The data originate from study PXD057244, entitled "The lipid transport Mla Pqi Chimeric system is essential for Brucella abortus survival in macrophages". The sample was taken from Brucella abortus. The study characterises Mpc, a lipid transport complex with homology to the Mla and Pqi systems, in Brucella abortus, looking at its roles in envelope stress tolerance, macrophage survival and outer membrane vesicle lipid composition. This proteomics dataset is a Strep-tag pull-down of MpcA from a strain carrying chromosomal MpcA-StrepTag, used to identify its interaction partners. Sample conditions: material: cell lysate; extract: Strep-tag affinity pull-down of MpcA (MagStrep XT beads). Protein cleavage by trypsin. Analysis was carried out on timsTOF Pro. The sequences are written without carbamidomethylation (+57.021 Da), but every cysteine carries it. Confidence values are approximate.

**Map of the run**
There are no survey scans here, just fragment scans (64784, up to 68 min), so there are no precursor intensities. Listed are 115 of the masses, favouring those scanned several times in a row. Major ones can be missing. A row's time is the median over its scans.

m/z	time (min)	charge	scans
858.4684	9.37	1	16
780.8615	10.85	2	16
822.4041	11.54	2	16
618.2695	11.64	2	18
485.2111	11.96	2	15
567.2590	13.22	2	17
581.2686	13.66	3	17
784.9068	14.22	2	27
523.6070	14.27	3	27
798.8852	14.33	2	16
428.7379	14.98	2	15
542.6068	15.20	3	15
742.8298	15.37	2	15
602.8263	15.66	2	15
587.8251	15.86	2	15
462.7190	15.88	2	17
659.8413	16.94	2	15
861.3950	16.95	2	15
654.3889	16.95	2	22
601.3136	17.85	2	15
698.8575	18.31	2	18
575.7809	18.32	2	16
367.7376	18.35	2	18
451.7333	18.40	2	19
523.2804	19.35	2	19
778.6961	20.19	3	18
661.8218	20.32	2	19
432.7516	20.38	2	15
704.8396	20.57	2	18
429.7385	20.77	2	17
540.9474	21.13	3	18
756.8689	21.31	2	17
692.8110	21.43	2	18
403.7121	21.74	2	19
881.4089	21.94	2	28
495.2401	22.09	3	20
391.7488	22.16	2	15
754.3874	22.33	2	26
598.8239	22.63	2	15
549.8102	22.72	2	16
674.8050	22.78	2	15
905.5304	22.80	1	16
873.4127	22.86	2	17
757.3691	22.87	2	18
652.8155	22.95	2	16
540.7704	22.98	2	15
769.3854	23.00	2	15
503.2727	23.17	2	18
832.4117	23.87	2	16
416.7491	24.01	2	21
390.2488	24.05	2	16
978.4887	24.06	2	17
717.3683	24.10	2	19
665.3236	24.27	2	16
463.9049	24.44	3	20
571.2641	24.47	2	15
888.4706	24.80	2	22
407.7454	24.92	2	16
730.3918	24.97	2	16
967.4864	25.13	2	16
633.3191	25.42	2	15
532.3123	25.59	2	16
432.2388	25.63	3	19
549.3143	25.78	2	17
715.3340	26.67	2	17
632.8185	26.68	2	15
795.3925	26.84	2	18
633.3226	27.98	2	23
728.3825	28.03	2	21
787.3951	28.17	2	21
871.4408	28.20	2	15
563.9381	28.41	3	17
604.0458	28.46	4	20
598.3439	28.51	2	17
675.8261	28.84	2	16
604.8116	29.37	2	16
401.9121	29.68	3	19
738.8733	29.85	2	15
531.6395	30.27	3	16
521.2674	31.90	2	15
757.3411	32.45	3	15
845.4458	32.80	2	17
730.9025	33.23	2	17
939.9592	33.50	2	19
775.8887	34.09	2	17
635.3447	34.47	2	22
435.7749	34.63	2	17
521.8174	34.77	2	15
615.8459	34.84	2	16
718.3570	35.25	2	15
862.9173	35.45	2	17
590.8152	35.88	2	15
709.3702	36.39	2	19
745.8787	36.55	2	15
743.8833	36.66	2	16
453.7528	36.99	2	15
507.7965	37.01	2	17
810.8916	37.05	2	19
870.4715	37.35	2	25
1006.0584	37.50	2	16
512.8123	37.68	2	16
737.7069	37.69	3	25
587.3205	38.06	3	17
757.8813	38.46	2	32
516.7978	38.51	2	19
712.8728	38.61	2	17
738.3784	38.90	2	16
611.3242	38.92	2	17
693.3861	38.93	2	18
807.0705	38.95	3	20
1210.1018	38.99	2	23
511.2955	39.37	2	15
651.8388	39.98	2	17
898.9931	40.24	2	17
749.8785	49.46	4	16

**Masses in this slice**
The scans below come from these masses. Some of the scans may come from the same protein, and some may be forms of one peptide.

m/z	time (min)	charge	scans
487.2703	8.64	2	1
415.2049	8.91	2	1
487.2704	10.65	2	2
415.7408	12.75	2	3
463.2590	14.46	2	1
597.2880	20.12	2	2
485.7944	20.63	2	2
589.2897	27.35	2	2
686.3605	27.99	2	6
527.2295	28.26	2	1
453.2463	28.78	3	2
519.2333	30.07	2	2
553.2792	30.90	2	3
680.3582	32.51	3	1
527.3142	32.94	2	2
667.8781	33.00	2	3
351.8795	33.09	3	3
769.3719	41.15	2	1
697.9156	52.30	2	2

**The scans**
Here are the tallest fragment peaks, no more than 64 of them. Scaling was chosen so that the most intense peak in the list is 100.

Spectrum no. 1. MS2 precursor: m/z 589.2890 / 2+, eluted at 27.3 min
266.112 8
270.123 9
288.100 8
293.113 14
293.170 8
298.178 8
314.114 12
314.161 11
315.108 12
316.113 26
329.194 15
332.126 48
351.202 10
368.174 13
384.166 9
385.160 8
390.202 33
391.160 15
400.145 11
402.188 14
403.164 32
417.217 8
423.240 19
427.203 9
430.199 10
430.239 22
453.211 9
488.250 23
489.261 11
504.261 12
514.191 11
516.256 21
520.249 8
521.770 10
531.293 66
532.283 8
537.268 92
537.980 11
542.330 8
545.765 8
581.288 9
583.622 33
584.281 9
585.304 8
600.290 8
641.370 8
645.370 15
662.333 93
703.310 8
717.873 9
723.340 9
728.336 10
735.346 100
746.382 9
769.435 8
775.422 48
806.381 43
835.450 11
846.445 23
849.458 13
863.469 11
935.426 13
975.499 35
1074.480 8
Matches:
#1 AMEALMTTPGR: high
From: Twin-arginine translocation signal domain protein (BruAb1_0392, Q57EZ4)
Peaks accounted for: b_3-H2O+ 314.11, y_3+ 329.19, b_3+ 332.13, b_4-H2O+ 385.16, b_4+ 403.16, int(ALMT) 417.22, y_4+ 430.24, y_9++ 488.25, b_5+ 516.26, y_5+ 531.29, y_6+ 662.33, y_7+ 775.42, y_8+ 846.45, y_9+ 975.50

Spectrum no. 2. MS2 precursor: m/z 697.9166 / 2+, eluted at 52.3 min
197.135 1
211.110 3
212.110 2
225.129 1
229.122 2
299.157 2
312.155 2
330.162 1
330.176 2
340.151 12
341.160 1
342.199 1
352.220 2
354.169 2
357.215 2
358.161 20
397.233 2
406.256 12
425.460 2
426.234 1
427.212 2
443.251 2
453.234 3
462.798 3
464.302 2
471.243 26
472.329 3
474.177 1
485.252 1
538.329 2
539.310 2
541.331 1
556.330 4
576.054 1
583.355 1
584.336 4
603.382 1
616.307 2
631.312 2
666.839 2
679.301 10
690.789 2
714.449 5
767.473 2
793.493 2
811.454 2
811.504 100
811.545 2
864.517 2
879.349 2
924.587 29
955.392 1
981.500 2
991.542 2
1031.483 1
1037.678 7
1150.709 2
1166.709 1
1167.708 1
Matches:
#1 EVEIIPLEVVVR: high
From: Phosphoribosylaminoimidazole-succinocarboxamide synthase (purC, Q57DR3)
Peaks accounted for: b_2-H2O+ 211.11, b_2+ 229.12, a_3+ 330.16, b_3-H2O+ 340.15, b_3+ 358.16, y_7++ 406.26, a_4+ 443.25, b_4-H2O+ 453.23, y_8++ 462.80, b_4+ 471.24, y_4+ 472.33, a_5+ 556.33, y_5-H2O+ 583.36, b_5+ 584.34, y_6+ 714.45, y_7-H2O+ 793.49, y_7+ 811.50, y_8+ 924.59, y_9+ 1037.68, y_10+ 1166.71, y_10+ iso1 1167.71

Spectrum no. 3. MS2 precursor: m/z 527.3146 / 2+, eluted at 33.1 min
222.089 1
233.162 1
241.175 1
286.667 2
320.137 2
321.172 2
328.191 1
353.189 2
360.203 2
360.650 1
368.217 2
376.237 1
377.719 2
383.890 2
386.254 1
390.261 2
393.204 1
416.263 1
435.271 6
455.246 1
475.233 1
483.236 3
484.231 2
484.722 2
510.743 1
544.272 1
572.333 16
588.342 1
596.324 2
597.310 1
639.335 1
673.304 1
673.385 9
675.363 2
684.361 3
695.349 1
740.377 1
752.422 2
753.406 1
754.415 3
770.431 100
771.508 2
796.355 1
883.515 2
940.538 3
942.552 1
Matches:
#1 IGIPTHFIR: high
From: Phosphoribosylaminoimidazole-succinocarboxamide synthase (purC, Q57DR3)
Peaks accounted for: y_4++ 286.67, y_5-H2O++ 328.19, y_3+ 435.27, int(PTHF) 483.24, y_4+ 572.33, y_5+ 673.39, y_6-H2O+ 752.42, y_6-NH3+ 753.41, y_6+ 770.43, y_7+ 883.52, y_8+ 940.54

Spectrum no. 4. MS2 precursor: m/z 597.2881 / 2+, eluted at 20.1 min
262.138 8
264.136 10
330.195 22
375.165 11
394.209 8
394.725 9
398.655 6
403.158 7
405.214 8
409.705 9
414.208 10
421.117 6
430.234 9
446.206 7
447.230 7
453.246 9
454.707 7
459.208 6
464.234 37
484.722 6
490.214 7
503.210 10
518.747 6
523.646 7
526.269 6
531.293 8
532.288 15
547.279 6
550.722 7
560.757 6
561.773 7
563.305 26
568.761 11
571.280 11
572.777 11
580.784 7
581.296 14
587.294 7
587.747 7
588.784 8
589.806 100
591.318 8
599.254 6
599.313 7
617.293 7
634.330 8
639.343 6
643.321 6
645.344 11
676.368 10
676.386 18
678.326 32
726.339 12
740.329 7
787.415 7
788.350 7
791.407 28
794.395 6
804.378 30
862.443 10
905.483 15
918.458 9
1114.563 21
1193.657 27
Compared with scan 1, this peptide measures about 16.00 Da heavier. The peaks in common include scan 1's b_4+, y_4+ and y_5+. Shifted by that mass: that scan's y_6+ to 678.33, y_7+ to 791.41, y_8+ to 862.44.
Matches:
#1 AMEALM[Oxidation]TTPGR: fairly high
From: Twin-arginine translocation signal domain protein (BruAb1_0392, Q57EZ4)
Peaks accounted for: b_4+ 403.16, y_4+ 430.23, y_5+ 531.29, y_10++ 561.77, p-NH3++ 588.78, y_6+ 678.33, y_7+ 791.41, y_8+ 862.44

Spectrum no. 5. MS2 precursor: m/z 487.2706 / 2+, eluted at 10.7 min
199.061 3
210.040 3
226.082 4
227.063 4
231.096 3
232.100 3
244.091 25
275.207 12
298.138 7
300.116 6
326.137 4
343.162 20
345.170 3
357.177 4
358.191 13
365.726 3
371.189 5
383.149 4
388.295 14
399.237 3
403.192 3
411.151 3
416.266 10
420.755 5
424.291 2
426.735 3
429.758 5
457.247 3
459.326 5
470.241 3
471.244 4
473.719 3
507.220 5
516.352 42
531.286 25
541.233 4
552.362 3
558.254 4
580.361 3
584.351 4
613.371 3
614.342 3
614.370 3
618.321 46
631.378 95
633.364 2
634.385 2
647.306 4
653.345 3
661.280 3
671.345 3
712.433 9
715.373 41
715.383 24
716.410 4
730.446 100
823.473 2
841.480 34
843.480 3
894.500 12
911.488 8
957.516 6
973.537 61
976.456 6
Matches:
#1 DQVDGALKK: high
From: Twin-arginine translocation signal domain protein (BruAb1_0392, Q57EZ4)
Peaks accounted for: b_2-H2O+ 226.08, b_2-NH3+ 227.06, b_2+ 244.09, y_2+ 275.21, b_3-NH3+ 326.14, b_3+ 343.16, int(DGAL) 357.18, y_7++ 365.73, y_3+ 388.30, y_8-H2O++ 420.76, y_8++ 429.76, y_4+ 459.33, y_5+ 516.35, y_6-H2O+ 613.37, y_6-NH3+ 614.34, y_6+ 631.38, y_7-H2O+ 712.43, y_7+ 730.45, y_8-NH3+ 841.48, p+ 973.54

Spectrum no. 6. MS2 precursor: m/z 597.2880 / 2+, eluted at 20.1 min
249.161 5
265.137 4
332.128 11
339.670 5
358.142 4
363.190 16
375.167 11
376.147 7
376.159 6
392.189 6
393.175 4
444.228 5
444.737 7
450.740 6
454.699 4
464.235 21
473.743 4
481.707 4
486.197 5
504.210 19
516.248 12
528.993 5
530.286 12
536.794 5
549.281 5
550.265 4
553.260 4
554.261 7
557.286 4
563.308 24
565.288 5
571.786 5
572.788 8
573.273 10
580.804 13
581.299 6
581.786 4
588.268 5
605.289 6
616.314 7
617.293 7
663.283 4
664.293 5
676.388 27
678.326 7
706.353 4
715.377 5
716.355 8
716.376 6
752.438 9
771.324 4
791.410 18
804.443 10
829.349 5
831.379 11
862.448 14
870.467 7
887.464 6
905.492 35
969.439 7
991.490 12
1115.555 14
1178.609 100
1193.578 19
The same precursor as scan 4 and at about the same time. Recurring here: scan 4's y_6+, y_7+ and y_8+.
Matches:
#1 AMEALM[Oxidation]TTPGR: fairly high
From: Twin-arginine translocation signal domain protein (BruAb1_0392, Q57EZ4)
Peaks accounted for: b_3+ 332.13, y_6++ 339.67, b_5+ 516.25, y_10-NH3++ 553.26, p-CH4SO++ 565.29, b_6+ 663.28, y_6+ 678.33, y_7+ 791.41, y_8+ 862.45, y_9+ 991.49

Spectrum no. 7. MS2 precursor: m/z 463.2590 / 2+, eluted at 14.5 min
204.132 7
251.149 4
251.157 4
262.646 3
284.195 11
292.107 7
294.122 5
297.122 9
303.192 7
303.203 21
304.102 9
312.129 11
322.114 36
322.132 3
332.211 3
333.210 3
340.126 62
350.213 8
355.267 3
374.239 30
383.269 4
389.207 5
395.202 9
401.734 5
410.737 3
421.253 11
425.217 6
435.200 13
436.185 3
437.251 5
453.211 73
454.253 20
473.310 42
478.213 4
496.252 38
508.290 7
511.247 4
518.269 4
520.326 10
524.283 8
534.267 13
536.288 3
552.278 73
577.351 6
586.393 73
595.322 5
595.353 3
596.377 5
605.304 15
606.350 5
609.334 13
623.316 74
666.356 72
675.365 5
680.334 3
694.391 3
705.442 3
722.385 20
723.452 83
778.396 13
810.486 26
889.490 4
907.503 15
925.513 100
Matches: no confident match

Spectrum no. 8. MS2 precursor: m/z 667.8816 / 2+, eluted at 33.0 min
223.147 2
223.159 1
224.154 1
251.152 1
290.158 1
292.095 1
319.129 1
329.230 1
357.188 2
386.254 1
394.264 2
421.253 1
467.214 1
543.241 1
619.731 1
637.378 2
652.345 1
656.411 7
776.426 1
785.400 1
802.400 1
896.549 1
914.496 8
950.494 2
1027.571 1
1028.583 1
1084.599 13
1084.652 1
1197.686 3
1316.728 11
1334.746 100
Matches:
#1 HLGLEEGTILPR: fairly high
From: Phosphoribosylaminoimidazole-succinocarboxamide synthase (purC, Q57DR3)
Peaks accounted for: a_2+ 223.16, b_2+ 251.15, b_3-H2O+ 290.16, b_4+ 421.25, y_6+ 656.41, y_8+ 914.50, b_9+ 950.49, y_9+ 1027.57, y_9+ iso1 1028.58, y_10+ 1084.60, y_11+ 1197.69, p+ 1334.75

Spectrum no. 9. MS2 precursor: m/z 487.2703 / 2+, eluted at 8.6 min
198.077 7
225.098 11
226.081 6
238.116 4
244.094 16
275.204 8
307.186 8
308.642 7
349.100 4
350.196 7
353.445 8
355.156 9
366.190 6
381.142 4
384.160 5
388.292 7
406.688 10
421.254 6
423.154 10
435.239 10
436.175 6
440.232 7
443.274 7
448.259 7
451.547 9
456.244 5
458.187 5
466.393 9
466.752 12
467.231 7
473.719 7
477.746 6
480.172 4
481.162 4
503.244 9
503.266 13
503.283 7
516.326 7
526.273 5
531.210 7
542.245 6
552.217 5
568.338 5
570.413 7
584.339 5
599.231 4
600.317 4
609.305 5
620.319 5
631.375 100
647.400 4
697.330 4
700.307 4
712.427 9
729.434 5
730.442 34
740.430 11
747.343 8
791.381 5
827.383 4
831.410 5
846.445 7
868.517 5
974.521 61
Same precursor as scan 5, but 2 min earlier. The peaks in common include that scan's b_2+, y_2+, y_3+, y_6+ and y_7+.
Matches:
#1 DQVDGALKK: high
From: Twin-arginine translocation signal domain protein (BruAb1_0392, Q57EZ4)
Peaks accounted for: b_2-H2O+ 226.08, b_2+ 244.09, y_2+ 275.20, y_6-H2O++ 307.19, y_3+ 388.29, b_4+ 458.19, y_6+ 631.38, y_7-H2O+ 712.43, y_7+ 730.44

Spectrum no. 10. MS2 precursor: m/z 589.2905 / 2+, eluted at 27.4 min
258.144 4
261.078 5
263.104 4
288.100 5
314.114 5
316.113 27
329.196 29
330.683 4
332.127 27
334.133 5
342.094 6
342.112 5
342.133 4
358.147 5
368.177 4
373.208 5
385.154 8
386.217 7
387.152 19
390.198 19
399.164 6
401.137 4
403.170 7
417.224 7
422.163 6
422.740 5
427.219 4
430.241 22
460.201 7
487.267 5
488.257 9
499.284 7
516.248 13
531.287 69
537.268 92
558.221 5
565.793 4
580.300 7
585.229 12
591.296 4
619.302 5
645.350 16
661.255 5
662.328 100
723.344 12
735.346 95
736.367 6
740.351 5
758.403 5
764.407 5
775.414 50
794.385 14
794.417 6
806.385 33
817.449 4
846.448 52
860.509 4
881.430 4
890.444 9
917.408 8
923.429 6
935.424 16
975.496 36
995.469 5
Same precursor as scan 1 and at about the same time. Recurring here: that scan's y_3+, y_4+, y_5+, y_6+, y_7+, y_8+, y_9+ and y_9++.
Matches:
#1 AMEALMTTPGR: high
From: Twin-arginine translocation signal domain protein (BruAb1_0392, Q57EZ4)
Peaks accounted for: b_3-H2O+ 314.11, y_3+ 329.20, b_3+ 332.13, b_4-H2O+ 385.15, b_4+ 403.17, y_4+ 430.24, y_9++ 488.26, b_5+ 516.25, y_5+ 531.29, y_6+ 662.33, y_7+ 775.41, y_8+ 846.45, y_9+ 975.50

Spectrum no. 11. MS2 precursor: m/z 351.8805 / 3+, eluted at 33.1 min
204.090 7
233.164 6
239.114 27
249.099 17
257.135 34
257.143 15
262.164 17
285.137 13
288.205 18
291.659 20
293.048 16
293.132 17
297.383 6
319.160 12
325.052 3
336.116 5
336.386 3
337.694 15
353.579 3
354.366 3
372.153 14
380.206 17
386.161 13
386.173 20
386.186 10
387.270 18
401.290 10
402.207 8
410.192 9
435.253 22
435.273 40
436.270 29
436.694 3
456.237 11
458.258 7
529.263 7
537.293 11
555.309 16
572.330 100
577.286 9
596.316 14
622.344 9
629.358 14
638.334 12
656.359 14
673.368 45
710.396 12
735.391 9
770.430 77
Same neutral mass as scan 3, in a different charge state and at about the same time. Shared peaks include that scan's y_3+, y_4+ and y_6+.
Matches:
#1 IGIPTHFIR: high
From: Phosphoribosylaminoimidazole-succinocarboxamide synthase (purC, Q57DR3)
Peaks accounted for: y_2+ 288.21, y_3+ 435.27, y_4-NH3+ 555.31, y_4+ 572.33, int(PTHFI) 596.32, y_5-NH3+ 656.36, y_5+ 673.37, y_6+ 770.43

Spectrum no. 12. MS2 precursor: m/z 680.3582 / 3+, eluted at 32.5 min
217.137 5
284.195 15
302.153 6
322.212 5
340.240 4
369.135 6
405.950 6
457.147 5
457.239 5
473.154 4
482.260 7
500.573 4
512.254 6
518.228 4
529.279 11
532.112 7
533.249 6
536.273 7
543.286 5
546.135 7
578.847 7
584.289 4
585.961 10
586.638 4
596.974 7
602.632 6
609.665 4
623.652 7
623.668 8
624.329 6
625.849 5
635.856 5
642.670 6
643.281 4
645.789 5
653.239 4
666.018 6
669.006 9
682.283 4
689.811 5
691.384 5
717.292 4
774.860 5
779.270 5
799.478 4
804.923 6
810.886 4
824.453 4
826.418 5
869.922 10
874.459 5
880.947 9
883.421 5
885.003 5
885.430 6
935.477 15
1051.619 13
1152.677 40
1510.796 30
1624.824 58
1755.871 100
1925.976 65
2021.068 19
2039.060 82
Matches:
#1 LGIMNENDTPRPSGPTLVK: fairly high
From: Phosphoribosylaminoimidazole-succinocarboxamide synthase (purC, Q57DR3)
Peaks accounted for: b_3+ 284.20, int(GIM) 302.15, b_5-NH3+ 512.25, b_5+ 529.28, y_16+++ 585.96, y_17+++ 623.65, y_12-NH3++ 625.85, y_13++ 691.38, y_16-NH3++ 869.92, y_10+ 1051.62, y_11+ 1152.68, y_14+ 1510.80, y_15+ 1624.82, y_16+ 1755.87, y_18+ 1925.98, p+ 2039.06

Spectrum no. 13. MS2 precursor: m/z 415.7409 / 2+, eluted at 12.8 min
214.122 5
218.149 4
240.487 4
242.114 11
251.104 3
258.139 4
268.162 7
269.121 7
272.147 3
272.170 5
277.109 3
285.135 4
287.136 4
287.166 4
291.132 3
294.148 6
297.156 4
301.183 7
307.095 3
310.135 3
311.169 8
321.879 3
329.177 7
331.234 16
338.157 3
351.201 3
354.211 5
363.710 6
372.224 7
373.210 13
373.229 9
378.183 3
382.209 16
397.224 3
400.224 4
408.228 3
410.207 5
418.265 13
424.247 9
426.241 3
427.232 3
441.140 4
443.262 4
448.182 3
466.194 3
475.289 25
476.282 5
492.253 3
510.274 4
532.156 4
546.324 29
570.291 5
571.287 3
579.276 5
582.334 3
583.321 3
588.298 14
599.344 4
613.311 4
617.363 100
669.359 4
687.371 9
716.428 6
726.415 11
Matches:
#1 NVAAGSLAK: high
From: Phosphoribosylaminoimidazole-succinocarboxamide synthase (purC, Q57DR3)
Peaks accounted for: b_2+ 214.12, y_2+ 218.15, int(AAGS) 287.14, y_3+ 331.23, y_4+ 418.27, y_5+ 475.29, y_6+ 546.32, y_7-H2O+ 599.34, y_7+ 617.36, y_8+ 716.43

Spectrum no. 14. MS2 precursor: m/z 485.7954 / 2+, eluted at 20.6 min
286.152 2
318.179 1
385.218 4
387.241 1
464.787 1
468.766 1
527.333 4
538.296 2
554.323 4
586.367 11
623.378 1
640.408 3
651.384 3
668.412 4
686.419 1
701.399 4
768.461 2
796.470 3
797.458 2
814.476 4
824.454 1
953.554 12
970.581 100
Matches:
#1 RIDGILQR: high
From: Twin-arginine translocation signal domain protein (BruAb1_0392, Q57EZ4)
Peaks accounted for: y_2-NH3+ 286.15, b_3+ 385.22, b_5-NH3+ 538.30, y_5+ 586.37, b_6-NH3+ 651.38, b_6+ 668.41, y_6+ 701.40, b_7+ 796.47, y_7-NH3+ 797.46, y_7+ 814.48, p+ 970.58

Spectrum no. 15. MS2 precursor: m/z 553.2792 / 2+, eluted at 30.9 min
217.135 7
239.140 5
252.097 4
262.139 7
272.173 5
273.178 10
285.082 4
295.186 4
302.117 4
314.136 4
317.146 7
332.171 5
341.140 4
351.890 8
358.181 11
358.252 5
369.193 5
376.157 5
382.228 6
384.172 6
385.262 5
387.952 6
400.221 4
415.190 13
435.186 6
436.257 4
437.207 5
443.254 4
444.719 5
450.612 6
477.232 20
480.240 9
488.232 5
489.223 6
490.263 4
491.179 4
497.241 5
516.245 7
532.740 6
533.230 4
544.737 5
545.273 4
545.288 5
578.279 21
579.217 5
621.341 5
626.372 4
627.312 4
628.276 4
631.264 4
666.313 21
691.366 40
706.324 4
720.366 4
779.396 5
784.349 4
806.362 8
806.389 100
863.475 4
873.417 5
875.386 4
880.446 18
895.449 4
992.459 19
Matches:
#1 LWDITTNDK: high
From: Phosphoribosylaminoimidazole-succinocarboxamide synthase (purC, Q57DR3)
Peaks accounted for: y_2+ 262.14, a_2+ 272.17, int(TTN) 317.15, b_3+ 415.19, y_4+ 477.23, y_8-NH3++ 488.23, int(WDIT) 516.25, y_5+ 578.28, y_6+ 691.37, y_7+ 806.39, y_8+ 992.46

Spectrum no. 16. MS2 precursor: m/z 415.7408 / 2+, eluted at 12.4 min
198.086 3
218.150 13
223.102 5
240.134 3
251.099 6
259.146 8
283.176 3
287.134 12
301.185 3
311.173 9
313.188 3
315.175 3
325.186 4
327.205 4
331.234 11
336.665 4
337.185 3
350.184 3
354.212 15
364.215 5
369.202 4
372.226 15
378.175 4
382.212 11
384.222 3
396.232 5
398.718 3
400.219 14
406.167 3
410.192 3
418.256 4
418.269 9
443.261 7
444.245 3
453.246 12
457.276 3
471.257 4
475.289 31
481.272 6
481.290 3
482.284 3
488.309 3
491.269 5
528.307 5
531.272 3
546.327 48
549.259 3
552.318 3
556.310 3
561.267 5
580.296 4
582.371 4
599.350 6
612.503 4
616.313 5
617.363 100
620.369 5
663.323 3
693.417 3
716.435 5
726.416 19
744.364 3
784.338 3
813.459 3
The same precursor as scan 13 and at about the same time. The peaks in common include that scan's y_2+, y_3+, y_4+, y_5+, y_6+, y_7+ and y_8+.
Matches:
#1 NVAAGSLAK: high
From: Phosphoribosylaminoimidazole-succinocarboxamide synthase (purC, Q57DR3)
Peaks accounted for: y_2+ 218.15, int(AAGS) 287.13, y_3+ 331.23, y_4+ 418.27, y_5-H2O+ 457.28, y_5+ 475.29, y_6+ 546.33, y_7-H2O+ 599.35, y_7+ 617.36, y_8+ 716.44

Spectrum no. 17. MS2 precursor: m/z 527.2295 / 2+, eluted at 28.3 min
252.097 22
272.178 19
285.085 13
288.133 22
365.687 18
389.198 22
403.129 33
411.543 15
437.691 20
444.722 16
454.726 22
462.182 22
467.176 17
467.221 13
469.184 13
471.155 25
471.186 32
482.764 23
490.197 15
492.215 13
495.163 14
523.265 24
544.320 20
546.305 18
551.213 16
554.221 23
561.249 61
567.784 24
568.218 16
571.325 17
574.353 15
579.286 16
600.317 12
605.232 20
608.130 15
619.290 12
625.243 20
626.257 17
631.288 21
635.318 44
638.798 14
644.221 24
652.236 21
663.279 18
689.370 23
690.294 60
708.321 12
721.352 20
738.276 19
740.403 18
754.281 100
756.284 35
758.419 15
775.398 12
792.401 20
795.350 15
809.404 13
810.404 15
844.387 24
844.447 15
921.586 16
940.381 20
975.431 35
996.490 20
Matches:
#1 LWEGDMM[Oxidation]R: low
#2 LWEGDM[Oxidation]MR: low
The site of the modification is ambiguous.
From: Phosphoribosylaminoimidazole-succinocarboxamide synthase (purC, Q57DR3)
Peaks accounted for under the best match: a_2+ 272.18, y_3-CH4SO+ 389.20, y_7-NH3++ 462.18, y_5-CH4SO+ 561.25, y_4+ 568.22, y_5+ 625.24, y_6+ 754.28, y_7+ 940.38

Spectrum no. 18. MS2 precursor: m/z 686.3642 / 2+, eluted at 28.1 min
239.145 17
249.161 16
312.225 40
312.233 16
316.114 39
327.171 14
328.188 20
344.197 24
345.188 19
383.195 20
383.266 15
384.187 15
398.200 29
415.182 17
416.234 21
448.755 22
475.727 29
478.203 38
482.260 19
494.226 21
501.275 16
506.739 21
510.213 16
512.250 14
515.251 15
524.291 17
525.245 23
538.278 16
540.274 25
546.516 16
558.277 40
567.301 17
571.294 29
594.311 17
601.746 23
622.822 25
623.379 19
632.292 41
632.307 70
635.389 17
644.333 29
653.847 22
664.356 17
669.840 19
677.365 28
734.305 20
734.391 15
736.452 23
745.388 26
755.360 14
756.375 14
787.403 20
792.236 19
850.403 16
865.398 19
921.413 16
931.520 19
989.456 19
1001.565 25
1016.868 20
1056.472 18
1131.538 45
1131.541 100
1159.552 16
Matches:
#1 IVVADEISPDSAR: fairly high
From: Phosphoribosylaminoimidazole-succinocarboxamide synthase (purC, Q57DR3)
Peaks accounted for: b_3+ 312.23, b_4+ 383.27, y_6+ 632.31, p-H2O++ 677.37, y_7+ 745.39, y_9+ 989.46, y_11+ 1159.55

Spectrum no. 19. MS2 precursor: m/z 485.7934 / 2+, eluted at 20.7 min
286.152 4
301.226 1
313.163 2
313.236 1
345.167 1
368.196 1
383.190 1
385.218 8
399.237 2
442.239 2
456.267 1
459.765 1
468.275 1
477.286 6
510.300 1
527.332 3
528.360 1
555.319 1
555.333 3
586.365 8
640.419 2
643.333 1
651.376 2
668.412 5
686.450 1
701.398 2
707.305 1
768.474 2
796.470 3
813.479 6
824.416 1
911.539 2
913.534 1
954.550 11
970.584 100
Same precursor as scan 14 and at about the same time. Recurring here: scan 14's b_3+, b_6+, b_7+, y_5+ and y_6+.
Matches:
#1 RIDGILQR: high
From: Twin-arginine translocation signal domain protein (BruAb1_0392, Q57EZ4)
Peaks accounted for: y_2-NH3+ 286.15, b_3-NH3+ 368.20, b_3+ 385.22, y_3-NH3+ 399.24, b_4+ 442.24, p-NH3++ 477.29, a_5+ 527.33, b_5+ 555.32, y_5+ 586.37, b_6-NH3+ 651.38, b_6+ 668.41, y_6+ 701.40, a_7+ 768.47, b_7+ 796.47

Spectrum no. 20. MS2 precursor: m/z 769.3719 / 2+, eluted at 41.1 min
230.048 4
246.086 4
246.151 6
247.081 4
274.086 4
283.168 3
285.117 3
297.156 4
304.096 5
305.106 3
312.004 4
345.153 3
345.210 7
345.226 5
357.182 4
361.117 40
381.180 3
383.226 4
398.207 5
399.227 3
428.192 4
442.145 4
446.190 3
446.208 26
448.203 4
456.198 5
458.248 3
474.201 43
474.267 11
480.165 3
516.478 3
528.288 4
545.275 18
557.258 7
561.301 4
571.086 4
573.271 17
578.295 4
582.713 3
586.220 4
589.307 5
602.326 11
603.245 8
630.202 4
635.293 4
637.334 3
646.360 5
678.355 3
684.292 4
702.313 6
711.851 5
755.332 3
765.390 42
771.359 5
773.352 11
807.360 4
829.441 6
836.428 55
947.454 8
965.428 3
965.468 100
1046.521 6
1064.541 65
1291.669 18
Matches:
#1 DMGGLVEAYQEVAR: high
From: Phosphoribosylaminoimidazole-succinocarboxamide synthase (purC, Q57DR3)
Peaks accounted for: b_3+ 304.10, y_3+ 345.23, b_4+ 361.12, int(GLVE) 399.23, a_5+ 446.21, b_5+ 474.20, y_4+ 474.27, a_6+ 545.28, b_6+ 573.27, y_5+ 602.33, y_12-H2O++ 637.33, b_7+ 702.31, y_13++ 711.85, b_8-H2O+ 755.33, y_6+ 765.39, b_8+ 773.35, y_7+ 836.43, y_8-H2O+ 947.45, y_8+ 965.47, y_9-H2O+ 1046.52, y_9+ 1064.54, y_12+ 1291.67

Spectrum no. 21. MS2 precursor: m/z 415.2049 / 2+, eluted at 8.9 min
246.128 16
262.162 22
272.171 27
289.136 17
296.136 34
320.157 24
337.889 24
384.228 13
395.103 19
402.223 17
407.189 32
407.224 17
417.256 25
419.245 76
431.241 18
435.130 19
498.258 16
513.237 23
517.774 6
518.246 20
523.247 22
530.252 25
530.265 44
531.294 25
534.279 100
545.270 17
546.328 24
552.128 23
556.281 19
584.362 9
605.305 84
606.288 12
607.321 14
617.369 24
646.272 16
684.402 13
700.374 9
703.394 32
Matches:
#1 SHADLMR: fairly high
From: Twin-arginine translocation signal domain protein (BruAb1_0392, Q57EZ4)
Peaks accounted for: y_2-NH3+ 289.14, b_3+ 296.14, y_3-NH3+ 402.22, y_3+ 419.25, y_4+ 534.28, y_5+ 605.31

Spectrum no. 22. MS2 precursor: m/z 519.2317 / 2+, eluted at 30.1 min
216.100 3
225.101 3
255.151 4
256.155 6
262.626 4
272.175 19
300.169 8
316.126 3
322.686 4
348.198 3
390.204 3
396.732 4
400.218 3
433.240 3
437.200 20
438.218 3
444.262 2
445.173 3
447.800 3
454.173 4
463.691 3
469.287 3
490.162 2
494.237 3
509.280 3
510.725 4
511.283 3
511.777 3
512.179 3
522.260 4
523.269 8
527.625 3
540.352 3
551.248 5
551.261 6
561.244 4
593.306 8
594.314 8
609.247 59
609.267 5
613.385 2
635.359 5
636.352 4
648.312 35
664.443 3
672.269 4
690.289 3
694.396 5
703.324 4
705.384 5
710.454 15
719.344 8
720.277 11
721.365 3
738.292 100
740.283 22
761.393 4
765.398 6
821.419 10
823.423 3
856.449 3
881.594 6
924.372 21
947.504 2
Matches:
#1 LWEGDMMR: high
From: Phosphoribosylaminoimidazole-succinocarboxamide synthase (purC, Q57DR3)
Peaks accounted for: a_2+ 272.18, b_2+ 300.17, y_3+ 437.20, y_7-NH3++ 454.17, y_5+ 609.25, y_6-H2O+ 720.28, y_6+ 738.29, y_7+ 924.37

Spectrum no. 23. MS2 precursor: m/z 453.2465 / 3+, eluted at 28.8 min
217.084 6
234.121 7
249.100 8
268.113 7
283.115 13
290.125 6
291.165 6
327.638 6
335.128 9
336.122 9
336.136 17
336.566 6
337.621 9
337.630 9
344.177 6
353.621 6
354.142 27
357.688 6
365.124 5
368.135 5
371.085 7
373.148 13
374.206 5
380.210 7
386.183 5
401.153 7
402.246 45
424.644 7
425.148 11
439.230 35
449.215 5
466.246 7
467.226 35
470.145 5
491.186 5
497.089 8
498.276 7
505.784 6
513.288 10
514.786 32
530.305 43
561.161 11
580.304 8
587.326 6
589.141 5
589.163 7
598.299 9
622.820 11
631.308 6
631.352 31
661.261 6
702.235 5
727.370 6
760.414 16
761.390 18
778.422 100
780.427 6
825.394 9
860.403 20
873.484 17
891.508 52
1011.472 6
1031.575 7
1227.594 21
Matches:
#1 ISEHIFTQLNR: high
From: Phosphoribosylaminoimidazole-succinocarboxamide synthase (purC, Q57DR3)
Peaks accounted for: int(SE) 217.08, int(SEH) 354.14, y_3+ 402.25, a_4+ 439.23, b_4-H2O+ 449.22, b_4+ 467.23, y_8-H2O++ 505.78, y_8++ 514.79, y_4+ 530.31, b_5+ 580.30, y_10++ 622.82, y_5+ 631.35, b_6+ 727.37, y_6-H2O+ 760.41, y_6-NH3+ 761.39, y_6+ 778.42, y_7-H2O+ 873.48, y_7+ 891.51, y_10-NH3+ 1227.59

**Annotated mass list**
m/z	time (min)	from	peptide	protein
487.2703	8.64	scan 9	DQVDGALKK	Twin-arginine translocation signal domain protein (Q57EZ4)
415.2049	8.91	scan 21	SHADLMR	Twin-arginine translocation signal domain protein (Q57EZ4)
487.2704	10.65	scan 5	DQVDGALKK	Twin-arginine translocation signal domain protein (Q57EZ4)
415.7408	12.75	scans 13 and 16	NVAAGSLAK	purC
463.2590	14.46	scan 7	unknown	-
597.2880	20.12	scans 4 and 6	AMEALM[Oxidation]TTPGR	Twin-arginine translocation signal domain protein (Q57EZ4)
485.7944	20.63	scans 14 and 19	RIDGILQR	Twin-arginine translocation signal domain protein (Q57EZ4)
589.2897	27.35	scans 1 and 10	AMEALMTTPGR	Twin-arginine translocation signal domain protein (Q57EZ4)
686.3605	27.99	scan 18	IVVADEISPDSAR	purC
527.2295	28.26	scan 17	LWEGDMM[Oxidation]R (site uncertain)	purC
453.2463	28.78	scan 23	ISEHIFTQLNR	purC
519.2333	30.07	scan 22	LWEGDMMR	purC
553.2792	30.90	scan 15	LWDITTNDK	purC
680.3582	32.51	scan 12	LGIMNENDTPRPSGPTLVK	purC
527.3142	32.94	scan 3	IGIPTHFIR	purC
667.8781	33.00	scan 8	HLGLEEGTILPR	purC
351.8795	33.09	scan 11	IGIPTHFIR	purC
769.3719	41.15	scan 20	DMGGLVEAYQEVAR	purC
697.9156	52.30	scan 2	EVEIIPLEVVVR	purC

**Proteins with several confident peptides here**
- Scans 1, 4, 5, 6, 9, 10, 14, 19 and 21: 4 peptides of Twin-arginine translocation signal domain protein (BruAb1_0392, Q57EZ4). These scans cover residues 68-74, 115-125, 129-137 and 155-162 of its 204 residues.
- Scans 2, 3, 8, 11, 12, 13, 15, 16, 17, 18, 20, 22 and 23: 10 peptides of Phosphoribosylaminoimidazole-succinocarboxamide synthase (purC, Q57DR3). These scans cover residues 53-72, 83-115, 183-212, 221-234 and 236-254 of its 254 residues.